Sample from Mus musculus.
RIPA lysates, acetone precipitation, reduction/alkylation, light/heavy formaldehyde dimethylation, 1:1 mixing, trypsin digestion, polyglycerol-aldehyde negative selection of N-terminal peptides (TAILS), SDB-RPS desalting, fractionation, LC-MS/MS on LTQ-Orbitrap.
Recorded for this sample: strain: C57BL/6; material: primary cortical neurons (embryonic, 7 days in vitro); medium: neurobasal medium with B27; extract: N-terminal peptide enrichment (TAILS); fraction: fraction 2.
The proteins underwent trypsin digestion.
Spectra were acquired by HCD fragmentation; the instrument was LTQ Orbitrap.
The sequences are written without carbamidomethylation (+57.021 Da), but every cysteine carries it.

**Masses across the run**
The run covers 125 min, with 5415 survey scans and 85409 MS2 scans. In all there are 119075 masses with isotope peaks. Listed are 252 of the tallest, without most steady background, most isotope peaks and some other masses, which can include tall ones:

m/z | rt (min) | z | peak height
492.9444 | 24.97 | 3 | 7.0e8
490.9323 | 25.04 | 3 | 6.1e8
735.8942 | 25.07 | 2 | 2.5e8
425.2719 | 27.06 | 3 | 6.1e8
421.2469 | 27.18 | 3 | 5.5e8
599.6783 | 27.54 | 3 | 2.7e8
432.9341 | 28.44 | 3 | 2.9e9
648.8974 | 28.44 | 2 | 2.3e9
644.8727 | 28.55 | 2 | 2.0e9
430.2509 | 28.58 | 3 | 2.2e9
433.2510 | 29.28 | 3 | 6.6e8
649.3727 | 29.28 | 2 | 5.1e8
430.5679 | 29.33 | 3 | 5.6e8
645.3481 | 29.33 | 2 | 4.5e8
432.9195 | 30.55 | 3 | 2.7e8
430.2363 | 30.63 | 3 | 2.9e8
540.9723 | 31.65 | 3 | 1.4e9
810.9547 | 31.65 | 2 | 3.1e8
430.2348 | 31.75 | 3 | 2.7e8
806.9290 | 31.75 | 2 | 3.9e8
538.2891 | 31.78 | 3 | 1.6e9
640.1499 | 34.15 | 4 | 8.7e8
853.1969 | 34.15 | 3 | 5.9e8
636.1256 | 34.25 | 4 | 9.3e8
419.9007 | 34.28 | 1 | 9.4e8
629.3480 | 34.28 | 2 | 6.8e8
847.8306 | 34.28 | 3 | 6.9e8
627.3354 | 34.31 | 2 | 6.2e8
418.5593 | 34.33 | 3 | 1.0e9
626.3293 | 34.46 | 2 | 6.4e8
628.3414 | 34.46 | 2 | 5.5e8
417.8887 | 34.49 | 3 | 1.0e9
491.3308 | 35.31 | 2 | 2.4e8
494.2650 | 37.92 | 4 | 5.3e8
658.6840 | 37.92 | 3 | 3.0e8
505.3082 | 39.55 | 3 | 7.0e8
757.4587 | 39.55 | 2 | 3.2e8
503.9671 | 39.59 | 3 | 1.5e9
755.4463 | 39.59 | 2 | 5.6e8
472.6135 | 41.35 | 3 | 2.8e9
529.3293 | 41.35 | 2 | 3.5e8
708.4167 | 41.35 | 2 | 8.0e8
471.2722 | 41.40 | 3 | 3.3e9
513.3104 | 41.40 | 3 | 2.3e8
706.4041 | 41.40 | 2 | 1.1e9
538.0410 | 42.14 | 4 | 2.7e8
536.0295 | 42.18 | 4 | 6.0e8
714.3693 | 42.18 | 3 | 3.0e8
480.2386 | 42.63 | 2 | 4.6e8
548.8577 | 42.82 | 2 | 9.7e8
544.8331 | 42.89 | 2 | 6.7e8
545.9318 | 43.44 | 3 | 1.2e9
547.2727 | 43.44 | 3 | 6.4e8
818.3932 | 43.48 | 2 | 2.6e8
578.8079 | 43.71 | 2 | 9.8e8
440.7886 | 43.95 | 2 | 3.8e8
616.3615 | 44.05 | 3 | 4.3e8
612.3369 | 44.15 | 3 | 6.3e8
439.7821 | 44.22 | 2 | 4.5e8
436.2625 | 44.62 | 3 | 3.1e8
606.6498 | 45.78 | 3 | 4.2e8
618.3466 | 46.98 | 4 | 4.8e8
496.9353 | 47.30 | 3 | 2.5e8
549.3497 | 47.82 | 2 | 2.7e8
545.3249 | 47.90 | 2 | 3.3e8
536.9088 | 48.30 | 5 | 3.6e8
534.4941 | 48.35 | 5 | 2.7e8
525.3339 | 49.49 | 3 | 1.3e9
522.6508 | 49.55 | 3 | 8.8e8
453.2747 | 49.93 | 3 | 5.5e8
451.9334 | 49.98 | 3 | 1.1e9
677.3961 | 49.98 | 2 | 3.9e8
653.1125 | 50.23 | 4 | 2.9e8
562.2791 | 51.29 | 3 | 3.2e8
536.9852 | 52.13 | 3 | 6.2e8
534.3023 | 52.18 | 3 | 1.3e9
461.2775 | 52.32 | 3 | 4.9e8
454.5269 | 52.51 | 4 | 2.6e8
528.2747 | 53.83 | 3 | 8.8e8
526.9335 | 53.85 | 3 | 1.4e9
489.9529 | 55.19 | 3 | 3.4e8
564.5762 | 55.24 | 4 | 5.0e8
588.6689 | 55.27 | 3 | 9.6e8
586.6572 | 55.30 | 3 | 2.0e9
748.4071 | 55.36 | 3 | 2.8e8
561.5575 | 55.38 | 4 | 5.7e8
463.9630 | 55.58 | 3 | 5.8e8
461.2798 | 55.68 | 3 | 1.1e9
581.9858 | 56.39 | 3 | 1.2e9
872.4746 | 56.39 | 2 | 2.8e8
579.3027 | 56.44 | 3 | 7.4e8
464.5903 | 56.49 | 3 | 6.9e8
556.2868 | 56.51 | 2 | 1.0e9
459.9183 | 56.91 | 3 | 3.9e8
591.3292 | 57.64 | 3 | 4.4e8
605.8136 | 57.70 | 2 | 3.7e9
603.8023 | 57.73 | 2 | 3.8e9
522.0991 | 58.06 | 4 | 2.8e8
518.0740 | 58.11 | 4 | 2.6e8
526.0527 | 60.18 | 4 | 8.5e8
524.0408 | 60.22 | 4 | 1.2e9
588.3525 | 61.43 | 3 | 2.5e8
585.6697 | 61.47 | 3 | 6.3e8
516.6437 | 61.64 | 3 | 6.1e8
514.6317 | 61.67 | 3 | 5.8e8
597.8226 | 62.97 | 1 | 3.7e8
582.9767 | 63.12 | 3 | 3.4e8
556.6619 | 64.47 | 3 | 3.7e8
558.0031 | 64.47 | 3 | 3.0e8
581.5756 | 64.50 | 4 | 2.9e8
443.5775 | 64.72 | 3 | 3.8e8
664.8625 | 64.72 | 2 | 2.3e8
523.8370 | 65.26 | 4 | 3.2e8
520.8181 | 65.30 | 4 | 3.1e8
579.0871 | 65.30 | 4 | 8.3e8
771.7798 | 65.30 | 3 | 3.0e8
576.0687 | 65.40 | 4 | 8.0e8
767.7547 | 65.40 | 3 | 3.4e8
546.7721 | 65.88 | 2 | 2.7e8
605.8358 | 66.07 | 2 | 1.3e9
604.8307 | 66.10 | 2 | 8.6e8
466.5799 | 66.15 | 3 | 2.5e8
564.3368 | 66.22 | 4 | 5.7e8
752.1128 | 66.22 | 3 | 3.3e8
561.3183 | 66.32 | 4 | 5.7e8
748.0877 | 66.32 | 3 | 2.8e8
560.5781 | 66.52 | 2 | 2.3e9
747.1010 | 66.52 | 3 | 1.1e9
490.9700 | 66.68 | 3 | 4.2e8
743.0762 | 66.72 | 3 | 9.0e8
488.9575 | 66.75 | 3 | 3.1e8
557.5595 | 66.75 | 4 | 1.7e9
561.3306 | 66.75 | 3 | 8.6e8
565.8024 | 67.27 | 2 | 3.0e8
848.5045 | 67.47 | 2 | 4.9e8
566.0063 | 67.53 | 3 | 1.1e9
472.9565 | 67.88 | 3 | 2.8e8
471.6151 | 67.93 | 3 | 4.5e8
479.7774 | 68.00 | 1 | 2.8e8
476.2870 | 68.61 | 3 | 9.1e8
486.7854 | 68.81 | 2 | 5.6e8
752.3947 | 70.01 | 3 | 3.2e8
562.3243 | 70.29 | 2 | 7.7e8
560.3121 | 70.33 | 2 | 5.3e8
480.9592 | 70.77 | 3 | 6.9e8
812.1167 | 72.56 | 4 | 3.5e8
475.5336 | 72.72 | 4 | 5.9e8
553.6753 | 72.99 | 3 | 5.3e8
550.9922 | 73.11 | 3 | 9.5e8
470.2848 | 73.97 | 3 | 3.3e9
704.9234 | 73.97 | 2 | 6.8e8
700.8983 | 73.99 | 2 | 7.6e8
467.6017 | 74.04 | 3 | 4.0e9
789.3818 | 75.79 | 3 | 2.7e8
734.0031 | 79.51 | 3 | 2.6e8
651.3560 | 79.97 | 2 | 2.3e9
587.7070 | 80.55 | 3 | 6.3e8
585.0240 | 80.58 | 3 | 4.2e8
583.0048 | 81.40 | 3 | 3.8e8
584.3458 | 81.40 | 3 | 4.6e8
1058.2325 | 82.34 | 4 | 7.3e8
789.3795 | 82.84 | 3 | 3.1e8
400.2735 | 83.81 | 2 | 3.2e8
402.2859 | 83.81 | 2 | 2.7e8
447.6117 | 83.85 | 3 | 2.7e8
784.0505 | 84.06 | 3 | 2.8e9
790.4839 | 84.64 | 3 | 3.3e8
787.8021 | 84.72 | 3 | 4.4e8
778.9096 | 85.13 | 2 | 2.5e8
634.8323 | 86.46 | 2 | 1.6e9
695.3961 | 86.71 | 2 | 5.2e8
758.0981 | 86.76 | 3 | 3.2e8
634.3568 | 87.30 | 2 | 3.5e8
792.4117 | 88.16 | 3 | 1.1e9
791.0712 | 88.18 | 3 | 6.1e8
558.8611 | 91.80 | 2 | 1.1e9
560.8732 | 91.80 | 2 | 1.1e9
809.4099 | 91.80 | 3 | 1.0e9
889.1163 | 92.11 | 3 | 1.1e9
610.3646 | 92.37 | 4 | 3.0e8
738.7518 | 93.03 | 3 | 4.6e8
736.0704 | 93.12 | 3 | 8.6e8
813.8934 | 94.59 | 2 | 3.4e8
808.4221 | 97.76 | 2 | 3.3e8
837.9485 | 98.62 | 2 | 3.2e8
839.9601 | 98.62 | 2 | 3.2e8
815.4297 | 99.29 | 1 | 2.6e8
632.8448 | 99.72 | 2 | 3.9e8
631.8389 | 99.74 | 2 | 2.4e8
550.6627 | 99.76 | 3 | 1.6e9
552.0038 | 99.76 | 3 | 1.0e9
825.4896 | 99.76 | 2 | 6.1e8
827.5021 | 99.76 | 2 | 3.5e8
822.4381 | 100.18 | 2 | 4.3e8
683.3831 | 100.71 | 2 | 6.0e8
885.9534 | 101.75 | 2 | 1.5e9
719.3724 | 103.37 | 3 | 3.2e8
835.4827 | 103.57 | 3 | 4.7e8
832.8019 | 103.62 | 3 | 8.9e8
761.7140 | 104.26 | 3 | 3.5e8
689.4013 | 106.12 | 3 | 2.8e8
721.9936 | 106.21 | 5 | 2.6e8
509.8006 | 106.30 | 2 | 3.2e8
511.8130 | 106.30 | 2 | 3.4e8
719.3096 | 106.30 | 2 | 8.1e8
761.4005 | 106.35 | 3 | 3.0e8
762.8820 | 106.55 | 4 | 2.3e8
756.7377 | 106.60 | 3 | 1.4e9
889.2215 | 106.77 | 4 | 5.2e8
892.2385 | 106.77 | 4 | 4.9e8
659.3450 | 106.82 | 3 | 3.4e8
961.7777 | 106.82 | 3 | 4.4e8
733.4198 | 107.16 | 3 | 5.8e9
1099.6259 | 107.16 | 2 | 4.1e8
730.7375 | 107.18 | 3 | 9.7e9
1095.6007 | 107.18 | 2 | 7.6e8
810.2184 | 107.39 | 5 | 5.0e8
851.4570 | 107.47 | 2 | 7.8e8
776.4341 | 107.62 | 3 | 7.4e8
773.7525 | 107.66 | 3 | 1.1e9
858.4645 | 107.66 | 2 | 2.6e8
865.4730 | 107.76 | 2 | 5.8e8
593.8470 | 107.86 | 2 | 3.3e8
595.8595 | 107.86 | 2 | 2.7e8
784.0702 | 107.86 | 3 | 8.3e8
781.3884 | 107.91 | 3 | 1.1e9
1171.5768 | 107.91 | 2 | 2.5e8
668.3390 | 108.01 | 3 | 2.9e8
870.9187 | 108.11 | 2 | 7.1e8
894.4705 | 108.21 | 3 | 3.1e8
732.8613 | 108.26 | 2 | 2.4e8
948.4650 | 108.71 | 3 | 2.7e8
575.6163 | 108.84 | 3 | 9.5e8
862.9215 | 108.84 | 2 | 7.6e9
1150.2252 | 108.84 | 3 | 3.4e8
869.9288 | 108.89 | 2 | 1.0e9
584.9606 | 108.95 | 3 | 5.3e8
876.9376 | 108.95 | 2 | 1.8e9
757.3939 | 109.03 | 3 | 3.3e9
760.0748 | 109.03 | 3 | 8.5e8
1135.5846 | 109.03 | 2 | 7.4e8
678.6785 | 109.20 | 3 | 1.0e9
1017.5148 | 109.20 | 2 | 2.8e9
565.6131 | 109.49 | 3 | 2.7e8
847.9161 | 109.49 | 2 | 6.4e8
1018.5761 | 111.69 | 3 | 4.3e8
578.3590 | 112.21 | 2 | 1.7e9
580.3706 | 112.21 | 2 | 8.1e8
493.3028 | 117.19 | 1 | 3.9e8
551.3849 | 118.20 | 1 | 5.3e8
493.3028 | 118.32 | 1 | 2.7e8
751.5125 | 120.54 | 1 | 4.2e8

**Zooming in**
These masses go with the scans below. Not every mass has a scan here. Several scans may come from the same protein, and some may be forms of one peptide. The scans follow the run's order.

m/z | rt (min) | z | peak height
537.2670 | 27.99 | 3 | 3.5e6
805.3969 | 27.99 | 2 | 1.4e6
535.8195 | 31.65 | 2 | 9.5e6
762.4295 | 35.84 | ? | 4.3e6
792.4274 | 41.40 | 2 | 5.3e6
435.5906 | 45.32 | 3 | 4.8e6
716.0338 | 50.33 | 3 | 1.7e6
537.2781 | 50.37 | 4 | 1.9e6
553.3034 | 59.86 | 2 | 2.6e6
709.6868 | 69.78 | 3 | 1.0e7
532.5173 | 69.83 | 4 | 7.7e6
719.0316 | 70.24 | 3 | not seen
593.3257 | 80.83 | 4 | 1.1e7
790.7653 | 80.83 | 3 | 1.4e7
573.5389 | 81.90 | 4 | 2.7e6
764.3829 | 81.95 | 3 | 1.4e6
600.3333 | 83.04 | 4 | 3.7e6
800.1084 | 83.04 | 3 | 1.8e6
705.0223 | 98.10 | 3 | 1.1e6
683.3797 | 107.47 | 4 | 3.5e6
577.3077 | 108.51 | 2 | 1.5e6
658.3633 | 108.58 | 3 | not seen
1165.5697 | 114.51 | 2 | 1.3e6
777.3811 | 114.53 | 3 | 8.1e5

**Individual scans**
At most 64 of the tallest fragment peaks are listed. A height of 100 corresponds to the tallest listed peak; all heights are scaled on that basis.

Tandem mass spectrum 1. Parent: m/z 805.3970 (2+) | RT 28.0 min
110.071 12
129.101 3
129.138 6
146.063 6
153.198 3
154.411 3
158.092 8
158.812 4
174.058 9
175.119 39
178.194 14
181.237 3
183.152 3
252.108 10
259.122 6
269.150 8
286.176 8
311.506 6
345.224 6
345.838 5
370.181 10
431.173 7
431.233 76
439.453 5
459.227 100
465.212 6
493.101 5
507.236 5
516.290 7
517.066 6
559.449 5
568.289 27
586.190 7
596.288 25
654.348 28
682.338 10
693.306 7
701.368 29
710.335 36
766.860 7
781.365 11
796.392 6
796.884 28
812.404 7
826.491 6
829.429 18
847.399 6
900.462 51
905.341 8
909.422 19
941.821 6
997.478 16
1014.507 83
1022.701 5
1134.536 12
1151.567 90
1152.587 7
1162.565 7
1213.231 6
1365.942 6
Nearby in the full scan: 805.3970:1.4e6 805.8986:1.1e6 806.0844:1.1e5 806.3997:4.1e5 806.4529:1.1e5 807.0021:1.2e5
Match: MEK(but)HNAQGQGNGLR, probability 0.90
Protein: Protein phosphatase 1A (Ppm1a, P49443)
Ion assignments:
imm. H	110.07
y1-NH3	158.09
y1	175.12
internal HN	252.11
y3	345.22
a3	431.23
b3	459.23
y5	516.29
a4	568.29
b4	596.29
a5	682.34
b5-NH3	693.31
y7	701.37
b5	710.34
b6	781.37
precursor-H2O 2+	796.39
precursor-NH3 2+	796.88
y8-NH3	812.40
y8	829.43
y9	900.46
b7	909.42
y10-NH3	997.48
y10	1014.51
y11-NH3	1134.54
y11	1151.57

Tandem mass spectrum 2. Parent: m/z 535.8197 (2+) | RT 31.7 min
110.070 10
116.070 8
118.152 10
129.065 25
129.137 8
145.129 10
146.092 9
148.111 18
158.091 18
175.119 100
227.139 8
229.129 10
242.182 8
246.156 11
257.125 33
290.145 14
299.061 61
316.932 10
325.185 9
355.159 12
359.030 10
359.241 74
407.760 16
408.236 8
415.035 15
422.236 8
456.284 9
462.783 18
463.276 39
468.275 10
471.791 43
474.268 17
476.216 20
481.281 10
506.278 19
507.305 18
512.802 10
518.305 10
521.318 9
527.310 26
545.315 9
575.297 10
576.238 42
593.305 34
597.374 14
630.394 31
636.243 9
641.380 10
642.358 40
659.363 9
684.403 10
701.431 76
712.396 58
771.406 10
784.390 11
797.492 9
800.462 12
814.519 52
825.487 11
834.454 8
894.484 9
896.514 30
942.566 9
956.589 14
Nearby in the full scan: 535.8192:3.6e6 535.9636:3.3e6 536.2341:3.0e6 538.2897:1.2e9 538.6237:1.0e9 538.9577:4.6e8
Match: GAQLAK(me2)DIAR, probability 0.90
Protein: U2 small nuclear ribonucleoprotein A' (Snrpa1, P57784)
Ion assignments:
b2	129.07
y1-NH3	158.09
y1	175.12
a3	229.13
y2	246.16
b3	257.13
y3	359.24
y7 2+	407.76
internal LAK(me2)D	456.28
y8-H2O 2+	462.78
y8-NH3 2+	463.28
y8 2+	471.79
y4	474.27
y9 2+	507.31
precursor-NH3 2+	527.31
b6	597.37
y5	630.39
y6-NH3	684.40
y6	701.43
b7	712.40
y7-NH3	797.49
y7	814.52
b8	825.49
b9	896.51
y8	942.57

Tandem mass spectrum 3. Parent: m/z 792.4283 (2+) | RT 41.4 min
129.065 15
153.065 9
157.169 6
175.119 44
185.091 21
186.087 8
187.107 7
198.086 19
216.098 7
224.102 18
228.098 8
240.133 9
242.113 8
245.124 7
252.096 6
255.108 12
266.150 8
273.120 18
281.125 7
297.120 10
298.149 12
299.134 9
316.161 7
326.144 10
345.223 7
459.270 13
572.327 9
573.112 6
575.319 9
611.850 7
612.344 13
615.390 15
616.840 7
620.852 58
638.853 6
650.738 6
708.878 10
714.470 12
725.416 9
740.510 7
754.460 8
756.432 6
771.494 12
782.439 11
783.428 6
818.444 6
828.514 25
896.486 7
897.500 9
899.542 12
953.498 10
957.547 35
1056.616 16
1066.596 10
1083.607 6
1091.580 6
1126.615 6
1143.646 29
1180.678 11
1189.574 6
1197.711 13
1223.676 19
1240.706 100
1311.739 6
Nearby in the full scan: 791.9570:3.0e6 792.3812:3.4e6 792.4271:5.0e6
Match: GSAGAPSVENVK(me2)NGIR, probability 0.90
Protein: Protein phosphatase 1A (Ppm1a, P49443)
Ion assignments:
internal AG	129.07
y1	175.12
internal PS	185.09
internal SV	187.11
b3-H2O	198.09
b3	216.10
a4	245.12
b4-H2O	255.11
b4	273.12
b5-H2O	326.14
y3	345.22
y4	459.27
y10 2+	572.33
y11-H2O 2+	611.85
y11-NH3 2+	612.34
y5	615.39
y11 2+	620.85
y6	714.47
precursor-H2O 2+	783.43
y7	828.51
y8	957.55
y9	1056.62
y10-NH3	1126.62
y10	1143.65
y11-NH3	1223.68
y11	1240.71
y12	1311.74

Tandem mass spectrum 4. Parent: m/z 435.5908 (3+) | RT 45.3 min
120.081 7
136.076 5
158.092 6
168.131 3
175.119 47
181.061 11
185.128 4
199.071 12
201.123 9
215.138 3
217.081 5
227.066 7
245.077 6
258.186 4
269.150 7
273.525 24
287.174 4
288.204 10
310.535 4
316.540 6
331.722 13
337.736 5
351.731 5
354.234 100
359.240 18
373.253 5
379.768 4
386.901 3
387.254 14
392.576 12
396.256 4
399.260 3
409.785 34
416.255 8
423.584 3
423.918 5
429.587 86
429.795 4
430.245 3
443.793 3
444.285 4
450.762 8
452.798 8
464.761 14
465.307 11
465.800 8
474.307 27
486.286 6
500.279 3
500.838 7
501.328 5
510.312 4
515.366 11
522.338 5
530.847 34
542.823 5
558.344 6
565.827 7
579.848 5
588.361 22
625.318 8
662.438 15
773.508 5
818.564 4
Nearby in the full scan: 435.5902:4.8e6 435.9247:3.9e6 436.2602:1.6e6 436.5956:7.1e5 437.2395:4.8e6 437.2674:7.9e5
Match: EDLEK(me2)FK(me2)ALR, probability 0.90
Protein: C-terminal-binding protein 1 (Ctbp1, O88712) (or a close relative)
Ion assignments:
imm. F	120.08
y1-NH3	158.09
y1	175.12
internal AL	185.13
a2	217.08
b2-H2O	227.07
b2	245.08
y4 2+	258.19
y2	288.20
y7 3+	316.54
y5 2+	331.72
y8 3+	354.23
y3	359.24
y9 3+	392.58
internal LEK(me2)	399.26
y6 2+	409.79
precursor-H2O 3+	429.59
b7-H2O 2+	464.76
y7 2+	474.31
b8-H2O 2+	500.28
y4	515.37
y8-NH3 2+	522.34
y8 2+	530.85
b9 2+	565.83
y9-NH3 2+	579.85
y9 2+	588.36
b5-H2O	625.32
y5	662.44
y6	818.56

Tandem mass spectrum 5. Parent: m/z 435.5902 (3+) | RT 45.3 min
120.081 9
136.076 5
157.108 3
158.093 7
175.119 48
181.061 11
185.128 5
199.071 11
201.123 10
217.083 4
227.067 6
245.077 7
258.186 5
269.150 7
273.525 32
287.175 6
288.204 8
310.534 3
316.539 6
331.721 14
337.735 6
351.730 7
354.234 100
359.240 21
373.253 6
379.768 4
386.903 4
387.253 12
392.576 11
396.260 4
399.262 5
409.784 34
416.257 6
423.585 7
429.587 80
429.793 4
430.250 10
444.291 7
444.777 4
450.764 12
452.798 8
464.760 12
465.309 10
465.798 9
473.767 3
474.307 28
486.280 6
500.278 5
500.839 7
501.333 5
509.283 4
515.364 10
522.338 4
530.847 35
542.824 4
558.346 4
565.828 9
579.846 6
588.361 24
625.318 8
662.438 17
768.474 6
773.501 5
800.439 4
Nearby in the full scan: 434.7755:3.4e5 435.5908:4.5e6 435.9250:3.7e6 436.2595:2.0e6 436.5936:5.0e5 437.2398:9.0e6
Same precursor as scan 4 and at about the same time. Shared peaks include that scan's y5 2+, y6 2+, y7 2+, y7 3+, y8 2+, y8 3+, y9 2+ and y9 3+.
Match: EDLEK(me2)FK(me2)ALR, probability 0.90
Protein: C-terminal-binding protein 1 (Ctbp1, O88712) (or a close relative)
Ion assignments:
imm. F	120.08
y1-H2O	157.11
y1-NH3	158.09
y1	175.12
internal AL	185.13
a2	217.08
b2-H2O	227.07
b2	245.08
y4 2+	258.19
y2	288.20
y7 3+	316.54
y5 2+	331.72
y8 3+	354.23
y3	359.24
y9 3+	392.58
internal LEK(me2)	399.26
y6 2+	409.78
precursor-H2O 3+	429.59
b7-H2O 2+	464.76
y7-NH3 2+	465.80
b7 2+	473.77
y7 2+	474.31
b8-H2O 2+	500.28
b8 2+	509.28
y4	515.36
y8-NH3 2+	522.34
y8 2+	530.85
b9 2+	565.83
y9-NH3 2+	579.85
y9 2+	588.36
b5-H2O	625.32
y5	662.44

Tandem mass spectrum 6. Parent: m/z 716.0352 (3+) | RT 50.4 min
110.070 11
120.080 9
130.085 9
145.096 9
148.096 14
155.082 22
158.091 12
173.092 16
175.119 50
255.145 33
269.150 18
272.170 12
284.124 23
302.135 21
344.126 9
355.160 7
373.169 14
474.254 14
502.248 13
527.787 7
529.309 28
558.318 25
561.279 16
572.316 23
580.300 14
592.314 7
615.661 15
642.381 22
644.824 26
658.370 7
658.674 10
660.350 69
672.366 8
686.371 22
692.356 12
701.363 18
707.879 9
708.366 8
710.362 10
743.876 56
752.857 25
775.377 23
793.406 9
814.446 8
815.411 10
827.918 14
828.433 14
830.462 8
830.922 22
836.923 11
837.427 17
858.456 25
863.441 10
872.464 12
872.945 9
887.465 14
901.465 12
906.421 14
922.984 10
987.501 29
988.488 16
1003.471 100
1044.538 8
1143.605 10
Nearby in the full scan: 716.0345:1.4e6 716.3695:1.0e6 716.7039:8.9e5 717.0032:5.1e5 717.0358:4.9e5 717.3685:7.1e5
Match: ATEALK(me2)SEEK(me2)PMDVSAMPR, probability 0.90
Protein: Centrosomal protein of 170 kDa (Cep170, Q6A065)
Ion assignments:
a2	145.10
b2-H2O	155.08
y1-NH3	158.09
b2	173.09
y1	175.12
y2-NH3	255.15
y2	272.17
b3-H2O	284.12
b3	302.14
internal PMD	344.13
b4-H2O	355.16
b4	373.17
y4	474.25
internal K(me2)SEE	502.25
y5	561.28
b10 2+	572.32
y10 2+	580.30
y16 3+	615.66
b6	642.38
y11 2+	644.82
y17 3+	658.67
y6	660.35
b12 2+	686.37
y18 3+	692.36
precursor-NH3 3+	710.36
b13 2+	743.88
y13 2+	752.86
y7	775.38
b14 2+	793.41
b15-H2O 2+	827.92
a8	830.46
y14 2+	830.92
b15 2+	836.92
b15 2+ iso1	837.43
b8	858.46
b16-H2O 2+	863.44
y15 2+	887.47
y8	906.42
y16 2+	922.98
b9	987.50
y9	1003.47

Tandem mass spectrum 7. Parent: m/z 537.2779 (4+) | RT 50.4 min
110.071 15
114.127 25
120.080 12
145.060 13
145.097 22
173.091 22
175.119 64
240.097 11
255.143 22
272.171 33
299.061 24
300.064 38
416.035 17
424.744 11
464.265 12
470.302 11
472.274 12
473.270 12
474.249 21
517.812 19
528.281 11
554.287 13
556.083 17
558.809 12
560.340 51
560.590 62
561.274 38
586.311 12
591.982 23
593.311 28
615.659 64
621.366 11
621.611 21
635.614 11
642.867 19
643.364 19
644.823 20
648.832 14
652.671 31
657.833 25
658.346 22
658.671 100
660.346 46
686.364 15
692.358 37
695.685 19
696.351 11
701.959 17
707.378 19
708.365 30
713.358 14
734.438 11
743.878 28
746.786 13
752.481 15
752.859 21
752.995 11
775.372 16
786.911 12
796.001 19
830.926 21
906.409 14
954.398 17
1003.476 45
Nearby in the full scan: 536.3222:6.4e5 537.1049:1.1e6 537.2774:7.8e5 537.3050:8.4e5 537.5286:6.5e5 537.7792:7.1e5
Same neutral mass as scan 6, at another charge and at about the same time. Recurring here: scan 6's y8, y9, y11 2+, y13 2+, y14 2+, y16 3+, y17 3+ and y18 3+.
Match: ATEALK(me2)SEEK(me2)PMDVSAMPR, probability 0.90
Protein: Centrosomal protein of 170 kDa (Cep170, Q6A065)
Ion assignments:
a2	145.10
b2	173.09
y1	175.12
y2-NH3	255.14
y2	272.17
y4	474.25
y14 3+	554.29
y5	561.27
y15 3+	591.98
y16 3+	615.66
y11 2+	644.82
y17 3+	658.67
y6	660.35
b12 2+	686.36
y18 3+	692.36
b13 2+	743.88
y13 2+	752.86
y7	775.37
y14 2+	830.93
y8	906.41
y9	1003.48

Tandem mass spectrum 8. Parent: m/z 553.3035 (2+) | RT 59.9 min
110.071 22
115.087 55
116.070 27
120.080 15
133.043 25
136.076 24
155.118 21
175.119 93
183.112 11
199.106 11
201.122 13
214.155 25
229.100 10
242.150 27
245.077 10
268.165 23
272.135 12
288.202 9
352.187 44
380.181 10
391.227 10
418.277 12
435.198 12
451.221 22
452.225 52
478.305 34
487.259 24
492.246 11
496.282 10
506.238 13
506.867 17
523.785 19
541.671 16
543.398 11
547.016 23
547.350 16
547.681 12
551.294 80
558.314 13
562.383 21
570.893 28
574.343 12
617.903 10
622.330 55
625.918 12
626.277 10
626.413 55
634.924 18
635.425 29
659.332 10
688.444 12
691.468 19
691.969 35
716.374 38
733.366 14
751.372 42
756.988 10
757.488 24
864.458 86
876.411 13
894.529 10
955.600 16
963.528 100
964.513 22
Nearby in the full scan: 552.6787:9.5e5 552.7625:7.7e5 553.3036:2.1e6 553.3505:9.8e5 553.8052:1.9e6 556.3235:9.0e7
Match: (me2)-NVIEAVYNR, probability 0.90
Protein: Protein phosphatase 1A (Ppm1a, P49443)
Ion assignments:
a1	115.09
imm. Y	136.08
y1	175.12
a2	214.16
b2	242.15
y2-NH3	272.14
y3-NH3	435.20
y3	452.23
y4	551.29
y5	622.33
y6-H2O	733.37
y6	751.37
y7	864.46
y8	963.53

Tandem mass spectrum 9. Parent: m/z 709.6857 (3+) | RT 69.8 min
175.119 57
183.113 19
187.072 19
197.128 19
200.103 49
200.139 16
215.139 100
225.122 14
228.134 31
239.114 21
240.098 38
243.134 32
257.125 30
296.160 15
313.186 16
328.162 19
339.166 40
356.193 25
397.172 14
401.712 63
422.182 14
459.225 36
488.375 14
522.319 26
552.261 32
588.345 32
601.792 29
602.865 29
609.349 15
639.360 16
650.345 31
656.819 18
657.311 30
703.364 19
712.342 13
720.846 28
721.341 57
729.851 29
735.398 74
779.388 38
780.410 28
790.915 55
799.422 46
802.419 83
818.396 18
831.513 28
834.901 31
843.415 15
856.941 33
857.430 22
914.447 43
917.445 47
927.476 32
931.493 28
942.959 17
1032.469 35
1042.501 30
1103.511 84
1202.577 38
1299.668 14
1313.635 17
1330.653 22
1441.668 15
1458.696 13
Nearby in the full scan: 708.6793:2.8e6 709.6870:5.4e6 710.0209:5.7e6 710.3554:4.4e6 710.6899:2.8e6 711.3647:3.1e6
Match: EGLDDQGLTK(me2)DFGNSPLHR, probability 0.90
Protein: Polypyrimidine tract-binding protein 2 (Ptbp2, Q91Z31)
Ion assignments:
y1	175.12
b2	187.07
b4-H2O	397.17
y4	522.32
y5	609.35
y11 2+	650.35
y13 2+	735.40
y7	780.41
y14-NH3 2+	790.92
y14 2+	799.42
y15 2+	856.94
y16 2+	914.45
y8	927.48
y9	1042.50
y11	1299.67

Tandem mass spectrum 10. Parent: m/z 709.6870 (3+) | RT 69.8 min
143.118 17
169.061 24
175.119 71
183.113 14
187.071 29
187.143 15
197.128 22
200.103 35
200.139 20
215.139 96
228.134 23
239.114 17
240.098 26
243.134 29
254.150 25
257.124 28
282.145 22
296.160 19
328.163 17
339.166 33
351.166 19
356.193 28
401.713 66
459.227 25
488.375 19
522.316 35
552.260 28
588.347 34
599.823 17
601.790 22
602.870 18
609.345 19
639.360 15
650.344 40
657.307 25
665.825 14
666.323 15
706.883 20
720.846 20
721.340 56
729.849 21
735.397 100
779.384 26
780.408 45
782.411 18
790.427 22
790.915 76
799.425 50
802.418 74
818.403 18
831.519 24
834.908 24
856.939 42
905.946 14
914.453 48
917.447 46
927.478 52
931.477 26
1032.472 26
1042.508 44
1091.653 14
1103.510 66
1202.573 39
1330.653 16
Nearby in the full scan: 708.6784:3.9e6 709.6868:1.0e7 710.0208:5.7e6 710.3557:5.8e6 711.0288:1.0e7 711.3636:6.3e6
Same precursor as scan 9 and at about the same time. Shared peaks include that scan's y7, y8, y9, y11 2+, y13 2+, y14 2+, y15 2+ and y16 2+.
Match: EGLDDQGLTK(me2)DFGNSPLHR, probability 0.90
Protein: Polypyrimidine tract-binding protein 2 (Ptbp2, Q91Z31)
Ion assignments:
b2-H2O	169.06
y1	175.12
b2	187.07
b3-H2O	282.15
y4	522.32
y10 2+	599.82
y5	609.35
y11 2+	650.34
y12 2+	706.88
y13 2+	735.40
y7	780.41
y14-H2O 2+	790.43
y14-NH3 2+	790.92
y14 2+	799.43
y15 2+	856.94
y16-NH3 2+	905.95
y16 2+	914.45
y8	927.48
y9	1042.51

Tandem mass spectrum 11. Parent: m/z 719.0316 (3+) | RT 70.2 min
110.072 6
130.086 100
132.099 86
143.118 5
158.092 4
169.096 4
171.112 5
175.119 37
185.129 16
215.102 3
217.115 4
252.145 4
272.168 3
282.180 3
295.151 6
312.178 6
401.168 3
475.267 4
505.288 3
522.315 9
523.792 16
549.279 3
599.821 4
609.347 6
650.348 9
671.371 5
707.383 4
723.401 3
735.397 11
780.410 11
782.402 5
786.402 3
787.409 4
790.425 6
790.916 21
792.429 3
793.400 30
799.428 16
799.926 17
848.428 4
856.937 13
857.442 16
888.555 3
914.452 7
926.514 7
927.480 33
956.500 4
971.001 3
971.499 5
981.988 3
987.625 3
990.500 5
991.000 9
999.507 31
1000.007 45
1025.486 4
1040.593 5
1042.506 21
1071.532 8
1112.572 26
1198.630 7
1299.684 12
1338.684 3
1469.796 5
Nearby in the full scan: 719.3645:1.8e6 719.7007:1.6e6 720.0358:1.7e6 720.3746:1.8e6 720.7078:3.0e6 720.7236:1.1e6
Relative to scan 10, this peptide measures about 28.03 Da heavier. Recurring here: scan 10's y8, y9, y10 2+, y11 2+, y13 2+, y14 2+, y15 2+ and y16 2+. Moved by the same mass: that scan's b2 to 215.10.
Match: (me2)-EGLDDQGLTK(me2)DFGNSPLHR, probability 0.90
Protein: Polypyrimidine tract-binding protein 2 (Ptbp2, Q91Z31)
Ion assignments:
imm. H	110.07
a1	130.09
internal GL-CO	143.12
y1-NH3	158.09
internal GL	171.11
y1	175.12
b2	215.10
y2-NH3	295.15
y2	312.18
internal GLDD	401.17
y4-NH3	505.29
y4	522.32
y10 2+	599.82
y5	609.35
y11 2+	650.35
y13 2+	735.40
y7	780.41
y14-H2O 2+	790.43
y14-NH3 2+	790.92
y14 2+	799.43
y14 2+ iso1	799.93
y15-NH3 2+	848.43
y15 2+	856.94
y15 2+ iso1	857.44
y16 2+	914.45
y8	927.48
y17 2+	971.00
y17 2+ iso1	971.50
b18-H2O 2+	981.99
y18-H2O 2+	990.50
y18-H2O 2+ iso1	991.00
y18 2+	999.51
y18 2+ iso1	1000.01
y9-NH3	1025.49
y9	1042.51
y10	1198.63
y11	1299.68
y13	1469.80

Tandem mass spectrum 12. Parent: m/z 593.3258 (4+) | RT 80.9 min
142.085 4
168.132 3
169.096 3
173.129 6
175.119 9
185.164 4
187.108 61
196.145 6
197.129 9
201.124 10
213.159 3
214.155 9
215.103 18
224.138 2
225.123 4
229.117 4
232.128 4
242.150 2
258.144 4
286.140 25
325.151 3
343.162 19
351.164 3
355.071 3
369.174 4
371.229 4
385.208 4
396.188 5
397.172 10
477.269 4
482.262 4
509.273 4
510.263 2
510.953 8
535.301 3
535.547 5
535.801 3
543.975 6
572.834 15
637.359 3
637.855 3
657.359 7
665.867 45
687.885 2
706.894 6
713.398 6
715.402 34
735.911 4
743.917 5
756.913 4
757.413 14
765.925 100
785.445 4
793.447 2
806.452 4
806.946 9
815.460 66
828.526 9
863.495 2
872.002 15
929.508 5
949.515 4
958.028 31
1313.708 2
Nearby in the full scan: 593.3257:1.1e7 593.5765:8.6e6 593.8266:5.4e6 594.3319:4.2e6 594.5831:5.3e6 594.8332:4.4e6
Match: DVQIGDIVTVGECRPLSK(me2)TVR, probability 0.80; alternatively none of these, probability 0.20
Protein: Small ribosomal subunit protein uS17 (Rps11, P62281), if the peptide is right
Ion assignments:
internal VT-CO	173.13
y1	175.12
internal IV-CO	185.16
a2	187.11
internal VT	201.12
internal IV	213.16
internal QI-CO	214.16
b2	215.10
internal DI	229.12
internal QI	242.15
internal TVG	258.14
internal IGD	286.14
b3-H2O	325.15
b3	343.16
internal GDIV	385.21
y12 3+	477.27
y13 3+	510.95
y14 3+	543.98
y9 2+	572.83
y10 2+	637.36
y10 2+ iso1	637.86
y11-NH3 2+	657.36
y11 2+	665.87
y12-NH3 2+	706.89
y12 2+	715.40
y13-H2O 2+	756.91
y13-NH3 2+	757.41
y13 2+	765.93
y14-H2O 2+	806.45
y14-NH3 2+	806.95
y14 2+	815.46
y7	828.53
y15-NH3 2+	863.50
y15 2+	872.00
y16 2+	929.51
y17-NH3 2+	949.52
y17 2+	958.03
y11-NH3	1313.71

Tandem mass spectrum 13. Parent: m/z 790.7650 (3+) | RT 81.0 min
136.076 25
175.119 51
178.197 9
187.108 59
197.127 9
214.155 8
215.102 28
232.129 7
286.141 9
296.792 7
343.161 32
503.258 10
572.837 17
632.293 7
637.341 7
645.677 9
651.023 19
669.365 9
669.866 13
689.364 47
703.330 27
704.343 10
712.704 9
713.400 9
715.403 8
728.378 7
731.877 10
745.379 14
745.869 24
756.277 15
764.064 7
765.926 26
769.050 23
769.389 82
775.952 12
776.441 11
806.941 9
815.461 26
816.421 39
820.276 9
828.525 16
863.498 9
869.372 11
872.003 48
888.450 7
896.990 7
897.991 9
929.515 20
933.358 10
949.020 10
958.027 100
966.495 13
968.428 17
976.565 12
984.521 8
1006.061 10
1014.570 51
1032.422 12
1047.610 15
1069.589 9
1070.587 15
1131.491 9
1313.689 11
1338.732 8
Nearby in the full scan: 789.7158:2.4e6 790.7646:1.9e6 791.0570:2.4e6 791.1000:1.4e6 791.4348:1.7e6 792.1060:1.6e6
Match: DVQIGDIVTVGECRPLSK(me2)TVR, probability 0.80; alternatively none of these, probability 0.20
Protein: Small ribosomal subunit protein uS17 (Rps11, P62281), if the peptide is right
Ion assignments:
y1	175.12
a2	187.11
b2	215.10
internal IGD	286.14
b3	343.16
y9 2+	572.84
y12 2+	715.40
y13 2+	765.93
y14-NH3 2+	806.94
y14 2+	815.46
y7	828.53
y15 2+	872.00
y16 2+	929.52
y17-H2O 2+	949.02
y17 2+	958.03
y18-NH3 2+	1006.06
y18 2+	1014.57
y19-H2O 2+	1069.59

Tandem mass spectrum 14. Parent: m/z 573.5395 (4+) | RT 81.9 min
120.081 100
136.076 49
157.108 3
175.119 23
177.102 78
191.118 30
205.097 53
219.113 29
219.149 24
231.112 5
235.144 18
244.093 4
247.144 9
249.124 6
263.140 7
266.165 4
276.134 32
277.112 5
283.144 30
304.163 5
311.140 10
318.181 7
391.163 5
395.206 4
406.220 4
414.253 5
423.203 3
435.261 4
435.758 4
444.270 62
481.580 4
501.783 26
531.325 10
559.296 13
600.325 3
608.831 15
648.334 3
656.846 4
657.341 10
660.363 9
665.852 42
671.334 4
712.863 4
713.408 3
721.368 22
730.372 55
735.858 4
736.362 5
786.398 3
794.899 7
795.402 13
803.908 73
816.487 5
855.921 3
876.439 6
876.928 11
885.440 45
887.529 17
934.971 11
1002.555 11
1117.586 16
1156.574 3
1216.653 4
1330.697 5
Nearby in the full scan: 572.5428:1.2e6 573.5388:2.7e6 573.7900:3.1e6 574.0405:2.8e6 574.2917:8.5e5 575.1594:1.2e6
Match: GFAFVYFENVDDAK(me2)EAK(me2)ER, probability 0.90
Protein: Transformer-2 protein homolog beta (Tra2b, P62996)
Ion assignments:
imm. F	120.08
imm. Y	136.08
y1-H2O	157.11
y1	175.12
a2	177.10
internal FA-CO	191.12
b2	205.10
internal FA	219.11
internal FV-CO	219.15
internal VY-CO	235.14
internal EN	244.09
internal FV	247.14
internal VY	263.14
y4 2+	266.17
b3	276.13
internal YF-CO	283.14
y2	304.16
internal YF	311.14
internal AFV	318.18
internal FEN	391.16
a4	395.21
y10 3+	406.22
b4	423.20
y7-H2O 2+	435.26
y7-NH3 2+	435.76
y7 2+	444.27
y8 2+	501.78
y4	531.33
y9 2+	559.30
y10 2+	608.83
y11-H2O 2+	656.85
y11-NH3 2+	657.34
y5	660.36
y11 2+	665.85
y12-H2O 2+	721.37
y12 2+	730.37
y13-H2O 2+	794.90
y13-NH3 2+	795.40
y13 2+	803.91
y6	816.49
y14-H2O 2+	876.44
y14-NH3 2+	876.93
y14 2+	885.44
y7	887.53
y15 2+	934.97
y8	1002.56
y9	1117.59
y10	1216.65
y11	1330.70

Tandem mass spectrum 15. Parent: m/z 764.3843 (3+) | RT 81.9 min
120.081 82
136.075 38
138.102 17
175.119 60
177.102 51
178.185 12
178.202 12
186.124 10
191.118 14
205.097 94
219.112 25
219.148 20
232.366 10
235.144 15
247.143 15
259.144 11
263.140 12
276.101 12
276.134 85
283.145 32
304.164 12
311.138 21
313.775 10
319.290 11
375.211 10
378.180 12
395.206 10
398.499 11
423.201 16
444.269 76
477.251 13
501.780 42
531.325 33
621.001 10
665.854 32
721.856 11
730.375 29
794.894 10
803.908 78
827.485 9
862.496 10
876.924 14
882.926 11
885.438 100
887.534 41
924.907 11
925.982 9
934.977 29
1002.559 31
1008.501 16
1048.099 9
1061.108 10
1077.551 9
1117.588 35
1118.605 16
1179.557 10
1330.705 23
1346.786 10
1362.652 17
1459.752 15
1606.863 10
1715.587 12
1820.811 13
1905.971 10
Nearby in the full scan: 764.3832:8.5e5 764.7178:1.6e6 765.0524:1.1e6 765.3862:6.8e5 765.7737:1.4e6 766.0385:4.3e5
The same neutral mass as scan 14, at another charge and at about the same time. The peaks in common include that scan's y8 2+, y9, y11, y11 2+, y12 2+, y13 2+, y14 2+ and y15 2+.
Match: GFAFVYFENVDDAK(me2)EAK(me2)ER, probability 0.85; alternatively none of these, probability 0.15
Protein: Transformer-2 protein homolog beta (Tra2b, P62996)
Ion assignments:
imm. F	120.08
imm. Y	136.08
y1	175.12
a2	177.10
internal FA-CO	191.12
b2	205.10
internal FA	219.11
internal FV-CO	219.15
internal VY-CO	235.14
internal FV	247.14
internal VY	263.14
b3	276.13
internal YF-CO	283.15
y2	304.16
internal YF	311.14
a4	395.21
b4	423.20
y7 2+	444.27
y8 2+	501.78
y4	531.33
y11 2+	665.85
y12-NH3 2+	721.86
y12 2+	730.38
y13-H2O 2+	794.89
y13 2+	803.91
y14-NH3 2+	876.92
y14 2+	885.44
y7	887.53
y15-H2O 2+	925.98
y15 2+	934.98
y8	1002.56
y16 2+	1008.50
y9	1117.59
y11	1330.71
y12	1459.75

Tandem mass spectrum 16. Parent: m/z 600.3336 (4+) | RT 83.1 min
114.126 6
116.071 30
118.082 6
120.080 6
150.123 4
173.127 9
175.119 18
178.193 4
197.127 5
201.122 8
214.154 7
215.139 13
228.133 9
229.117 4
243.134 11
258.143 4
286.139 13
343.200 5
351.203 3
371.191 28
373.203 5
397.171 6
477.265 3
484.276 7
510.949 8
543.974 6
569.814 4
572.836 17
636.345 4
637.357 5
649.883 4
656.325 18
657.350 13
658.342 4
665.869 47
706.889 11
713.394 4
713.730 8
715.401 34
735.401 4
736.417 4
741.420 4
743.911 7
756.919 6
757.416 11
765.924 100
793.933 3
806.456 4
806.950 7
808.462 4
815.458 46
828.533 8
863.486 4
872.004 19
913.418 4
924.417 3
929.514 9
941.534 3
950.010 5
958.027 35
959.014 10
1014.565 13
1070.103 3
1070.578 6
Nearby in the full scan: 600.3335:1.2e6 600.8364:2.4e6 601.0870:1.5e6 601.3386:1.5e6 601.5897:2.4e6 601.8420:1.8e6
Match: (me2)-DVQIGDIVTVGECRPLSK(me2)TVR, probability 0.90
Protein: Small ribosomal subunit protein uS17 (Rps11, P62281)
Ion assignments:
a1	116.07
internal VT-CO	173.13
y1	175.12
internal VT	201.12
a2	215.14
internal VQ	228.13
internal DI	229.12
b2	243.13
internal TVG	258.14
internal IGD	286.14
a3	343.20
b3	371.19
y12 3+	477.27
b4	484.28
y13 3+	510.95
y14 3+	543.97
y9 2+	572.84
y10 2+	637.36
b6	656.33
y11-NH3 2+	657.35
y11 2+	665.87
y12-NH3 2+	706.89
y12 2+	715.40
y13-H2O 2+	756.92
y13-NH3 2+	757.42
y13 2+	765.92
y14-H2O 2+	806.46
y14-NH3 2+	806.95
y14 2+	815.46
y7	828.53
y15-NH3 2+	863.49
y15 2+	872.00
y16 2+	929.51
y17 2+	958.03
y18 2+	1014.57

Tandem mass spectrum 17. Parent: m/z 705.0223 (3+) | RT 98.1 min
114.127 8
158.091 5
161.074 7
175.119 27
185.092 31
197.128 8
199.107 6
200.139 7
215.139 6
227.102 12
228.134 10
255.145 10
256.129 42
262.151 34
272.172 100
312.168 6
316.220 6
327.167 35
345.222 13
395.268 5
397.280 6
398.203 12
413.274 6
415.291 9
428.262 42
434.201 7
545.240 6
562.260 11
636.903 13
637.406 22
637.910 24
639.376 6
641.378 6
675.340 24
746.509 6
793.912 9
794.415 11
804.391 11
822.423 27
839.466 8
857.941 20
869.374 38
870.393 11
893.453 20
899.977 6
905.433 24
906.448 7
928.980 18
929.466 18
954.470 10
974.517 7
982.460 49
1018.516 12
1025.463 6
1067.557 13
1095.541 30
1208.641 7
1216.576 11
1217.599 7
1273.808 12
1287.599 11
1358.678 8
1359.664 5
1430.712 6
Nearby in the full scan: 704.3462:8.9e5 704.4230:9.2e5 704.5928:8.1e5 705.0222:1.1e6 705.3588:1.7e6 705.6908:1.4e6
Match: (ac)-ASNPDRGEILLTELQGDSR, probability 0.99
Protein: Serine/threonine-protein kinase N2 (Pkn2, Q8BWW9)
Ion assignments:
y1-NH3	158.09
y1	175.12
y2	262.15
y4	434.20
y5-NH3	545.24
y5	562.26
y6	675.34
y7	804.39
b8	869.37
y16 2+	899.98
y8	905.43
a9	954.47
b9	982.46
y9	1018.52
b10	1095.54
b11	1208.64

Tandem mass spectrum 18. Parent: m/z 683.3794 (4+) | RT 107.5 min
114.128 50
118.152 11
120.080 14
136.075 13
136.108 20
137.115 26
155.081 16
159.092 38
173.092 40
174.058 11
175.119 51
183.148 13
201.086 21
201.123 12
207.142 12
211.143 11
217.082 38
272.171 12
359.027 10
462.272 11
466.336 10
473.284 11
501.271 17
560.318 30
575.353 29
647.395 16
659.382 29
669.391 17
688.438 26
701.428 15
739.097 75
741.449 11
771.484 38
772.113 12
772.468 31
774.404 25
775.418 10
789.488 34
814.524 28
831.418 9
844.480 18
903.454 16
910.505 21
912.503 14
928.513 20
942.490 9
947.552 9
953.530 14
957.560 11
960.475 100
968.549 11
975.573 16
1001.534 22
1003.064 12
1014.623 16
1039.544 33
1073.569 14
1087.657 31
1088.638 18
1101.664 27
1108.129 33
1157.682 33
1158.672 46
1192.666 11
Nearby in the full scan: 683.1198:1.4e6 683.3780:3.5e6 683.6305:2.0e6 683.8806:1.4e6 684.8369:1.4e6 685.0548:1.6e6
Match: AESEVPIVK(me2)TSSMEISSILQELK(me2)R, probability 0.40; alternatively none of these, probability 0.60
Protein: Centrosomal protein of 170 kDa (Cep170, Q6A065), if the peptide is right
Ion assignments:
a2	173.09
y1	175.12
b2	201.09
y6 3+	272.17
internal PIVK(me2)	466.34
y5	701.43
y19 3+	739.10
y20 3+	772.11
y6	814.52
y16 2+	953.53
y17 2+	1003.06
y8	1014.62
y9	1101.66
y19 2+	1108.13
y20 2+	1157.68

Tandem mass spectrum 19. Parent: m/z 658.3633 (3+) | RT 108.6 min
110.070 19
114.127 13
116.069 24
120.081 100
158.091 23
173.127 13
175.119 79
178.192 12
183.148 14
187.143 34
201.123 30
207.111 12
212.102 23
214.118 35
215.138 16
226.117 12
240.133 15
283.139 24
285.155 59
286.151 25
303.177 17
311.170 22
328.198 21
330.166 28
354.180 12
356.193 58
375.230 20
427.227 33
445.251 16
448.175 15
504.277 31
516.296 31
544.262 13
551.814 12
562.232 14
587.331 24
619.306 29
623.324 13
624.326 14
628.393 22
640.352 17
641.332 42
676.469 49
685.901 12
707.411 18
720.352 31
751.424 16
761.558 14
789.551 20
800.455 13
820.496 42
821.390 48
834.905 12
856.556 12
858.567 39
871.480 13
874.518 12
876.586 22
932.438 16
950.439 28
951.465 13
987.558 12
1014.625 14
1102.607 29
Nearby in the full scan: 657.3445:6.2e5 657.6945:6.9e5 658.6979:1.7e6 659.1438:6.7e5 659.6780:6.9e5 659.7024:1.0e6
Match: PGALSPLAIPNAAAAAAAAAAGR, probability 0.60; alternatively none of these, probability 0.40
Protein: Polypyrimidine tract-binding protein 2 (Ptbp2, Q91Z31), if the peptide is right
Ion assignments:
y1-NH3	158.09
y1	175.12
internal AAA	214.12
b3	226.12
internal PNA	283.14
internal AAAA	285.16
y3-NH3	286.15
y3	303.18
internal PNAA	354.18
y5	445.25
y6	516.30
y7	587.33
y8-NH3	641.33
b8	707.41
b9	820.50
y11	871.48
b12	1102.61

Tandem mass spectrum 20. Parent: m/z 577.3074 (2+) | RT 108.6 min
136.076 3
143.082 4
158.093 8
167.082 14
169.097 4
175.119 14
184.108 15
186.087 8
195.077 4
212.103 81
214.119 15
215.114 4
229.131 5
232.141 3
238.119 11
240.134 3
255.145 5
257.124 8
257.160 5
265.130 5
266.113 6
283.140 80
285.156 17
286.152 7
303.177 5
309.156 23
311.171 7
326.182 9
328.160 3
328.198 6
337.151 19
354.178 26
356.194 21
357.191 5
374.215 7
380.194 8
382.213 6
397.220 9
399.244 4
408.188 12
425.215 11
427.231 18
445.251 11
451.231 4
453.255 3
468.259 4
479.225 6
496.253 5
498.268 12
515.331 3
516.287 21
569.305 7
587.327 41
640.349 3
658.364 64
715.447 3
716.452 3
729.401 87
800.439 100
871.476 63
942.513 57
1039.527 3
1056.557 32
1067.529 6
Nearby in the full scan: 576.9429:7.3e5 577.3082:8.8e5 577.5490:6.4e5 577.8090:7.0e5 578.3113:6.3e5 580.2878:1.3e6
Match: PNAAAAAAAAAAGR, probability 0.99
Protein: Polypyrimidine tract-binding protein 2 (Ptbp2, Q91Z31)
Ion assignments:
internal AA	143.08
y1-NH3	158.09
y1	175.12
a2	184.11
internal NA	186.09
b2-NH3	195.08
b2	212.10
internal AAA	214.12
y2-NH3	215.11
y2	232.14
a3	255.15
internal NAA	257.12
b3-H2O	265.13
b3-NH3	266.11
b3	283.14
internal AAAA	285.16
y3-NH3	286.15
y3	303.18
a4	326.18
internal NAAA	328.16
b4-NH3	337.15
b4	354.18
y4-NH3	357.19
y4	374.22
a5	397.22
b5-NH3	408.19
b5	425.22
y5	445.25
a6	468.26
b6-NH3	479.23
b6	496.25
y6	516.29
y7	587.33
y8	658.36
y9	729.40
y10	800.44
y11	871.48
y12	942.51
y13-NH3	1039.53
y13	1056.56

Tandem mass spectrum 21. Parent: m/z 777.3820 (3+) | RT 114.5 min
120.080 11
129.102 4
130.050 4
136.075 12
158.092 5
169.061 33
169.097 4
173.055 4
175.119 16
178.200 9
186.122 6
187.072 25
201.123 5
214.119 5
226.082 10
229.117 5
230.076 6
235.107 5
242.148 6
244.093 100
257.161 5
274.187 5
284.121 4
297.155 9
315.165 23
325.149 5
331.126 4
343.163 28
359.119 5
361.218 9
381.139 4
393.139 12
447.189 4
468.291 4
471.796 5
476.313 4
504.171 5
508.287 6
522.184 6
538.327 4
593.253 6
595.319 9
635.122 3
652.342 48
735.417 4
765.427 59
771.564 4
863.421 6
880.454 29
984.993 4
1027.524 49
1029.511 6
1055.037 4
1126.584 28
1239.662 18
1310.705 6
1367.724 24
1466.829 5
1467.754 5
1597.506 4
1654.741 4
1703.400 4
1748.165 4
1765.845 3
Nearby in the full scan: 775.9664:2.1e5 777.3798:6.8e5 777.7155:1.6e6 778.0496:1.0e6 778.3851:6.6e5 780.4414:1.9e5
Match: (ac)-SGGVYGGDEVGALVFDIGSFSVR, probability 0.99
Protein: Actin-like protein 6B (Actl6b, Q99MR0)
Ion assignments:
imm. F	120.08
b1	130.05
imm. Y	136.08
y1-NH3	158.09
b2-H2O	169.06
internal GD	173.06
y1	175.12
b2	187.07
internal EV-CO	201.12
internal GGV	214.12
b3-H2O	226.08
internal EV	229.12
internal GGD	230.08
internal SF	235.11
internal GAL	242.15
b3	244.09
y2-NH3	257.16
y2	274.19
a4	315.17
b4-H2O	325.15
b4	343.16
internal GGDE	359.12
y3	361.22
internal YGGD	393.14
y4	508.29
y5	595.32
y6	652.34
y7	765.43
y8-NH3	863.42
y8	880.45
y9	1027.52
y10	1126.58
y11	1239.66
y12	1310.71
y13	1367.72

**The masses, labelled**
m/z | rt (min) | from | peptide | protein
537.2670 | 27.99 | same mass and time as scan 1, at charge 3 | MEK(but)HNAQGQGNGLR | Ppm1a
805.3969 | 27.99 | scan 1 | MEK(but)HNAQGQGNGLR | Ppm1a
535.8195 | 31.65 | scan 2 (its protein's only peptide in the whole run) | GAQLAK(me2)DIAR | Snrpa1 (rests on one peptide)
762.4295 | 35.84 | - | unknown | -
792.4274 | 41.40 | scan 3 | GSAGAPSVENVK(me2)NGIR | Ppm1a
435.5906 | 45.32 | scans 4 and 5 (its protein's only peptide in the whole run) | EDLEK(me2)FK(me2)ALR | Ctbp1 (or a close relative) (rests on one peptide)
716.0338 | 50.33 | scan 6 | ATEALK(me2)SEEK(me2)PMDVSAMPR | Cep170
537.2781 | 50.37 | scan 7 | ATEALK(me2)SEEK(me2)PMDVSAMPR | Cep170
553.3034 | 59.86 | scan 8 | (me2)-NVIEAVYNR | Ppm1a
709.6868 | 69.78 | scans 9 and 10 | EGLDDQGLTK(me2)DFGNSPLHR | Ptbp2
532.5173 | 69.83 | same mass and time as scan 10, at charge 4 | EGLDDQGLTK(me2)DFGNSPLHR | Ptbp2
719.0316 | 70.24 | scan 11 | (me2)-EGLDDQGLTK(me2)DFGNSPLHR | Ptbp2
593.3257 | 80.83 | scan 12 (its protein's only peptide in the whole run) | DVQIGDIVTVGECRPLSK(me2)TVR (uncertain) | Rps11, if the peptide is right (rests on one peptide)
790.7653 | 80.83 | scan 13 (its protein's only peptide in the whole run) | DVQIGDIVTVGECRPLSK(me2)TVR (uncertain) | Rps11, if the peptide is right (rests on one peptide)
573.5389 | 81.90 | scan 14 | GFAFVYFENVDDAK(me2)EAK(me2)ER | Tra2b
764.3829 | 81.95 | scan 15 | GFAFVYFENVDDAK(me2)EAK(me2)ER | Tra2b
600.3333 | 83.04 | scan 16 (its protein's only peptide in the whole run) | (me2)-DVQIGDIVTVGECRPLSK(me2)TVR | Rps11 (rests on one peptide)
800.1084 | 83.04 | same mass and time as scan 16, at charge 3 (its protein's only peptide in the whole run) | (me2)-DVQIGDIVTVGECRPLSK(me2)TVR | Rps11 (rests on one peptide)
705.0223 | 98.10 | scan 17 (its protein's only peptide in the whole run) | (ac)-ASNPDRGEILLTELQGDSR | Pkn2 (rests on one peptide)
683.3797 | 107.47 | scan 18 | AESEVPIVK(me2)TSSMEISSILQELK(me2)R (only a guess) | Cep170, if the peptide is right
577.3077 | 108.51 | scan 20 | PNAAAAAAAAAAGR | Ptbp2
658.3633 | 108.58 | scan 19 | PGALSPLAIPNAAAAAAAAAAGR (uncertain) | Ptbp2, if the peptide is right
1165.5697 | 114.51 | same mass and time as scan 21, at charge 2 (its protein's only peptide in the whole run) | (ac)-SGGVYGGDEVGALVFDIGSFSVR | Actl6b (rests on one peptide)
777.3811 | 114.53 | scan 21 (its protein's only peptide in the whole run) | (ac)-SGGVYGGDEVGALVFDIGSFSVR | Actl6b (rests on one peptide)

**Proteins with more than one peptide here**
- Scans 1, 3 and 8: 3 peptides of Protein phosphatase 1A (Ppm1a, P49443). These scans cover residues 10-23, 87-102 and 356-364 of its 382 residues.
- Scans 9, 10, 11 and 20: 2 peptides of Polypyrimidine tract-binding protein 2 (Ptbp2, Q91Z31). These scans cover residues 313-326 and 420-438 of its 531 residues. Scan 19 may belong here too.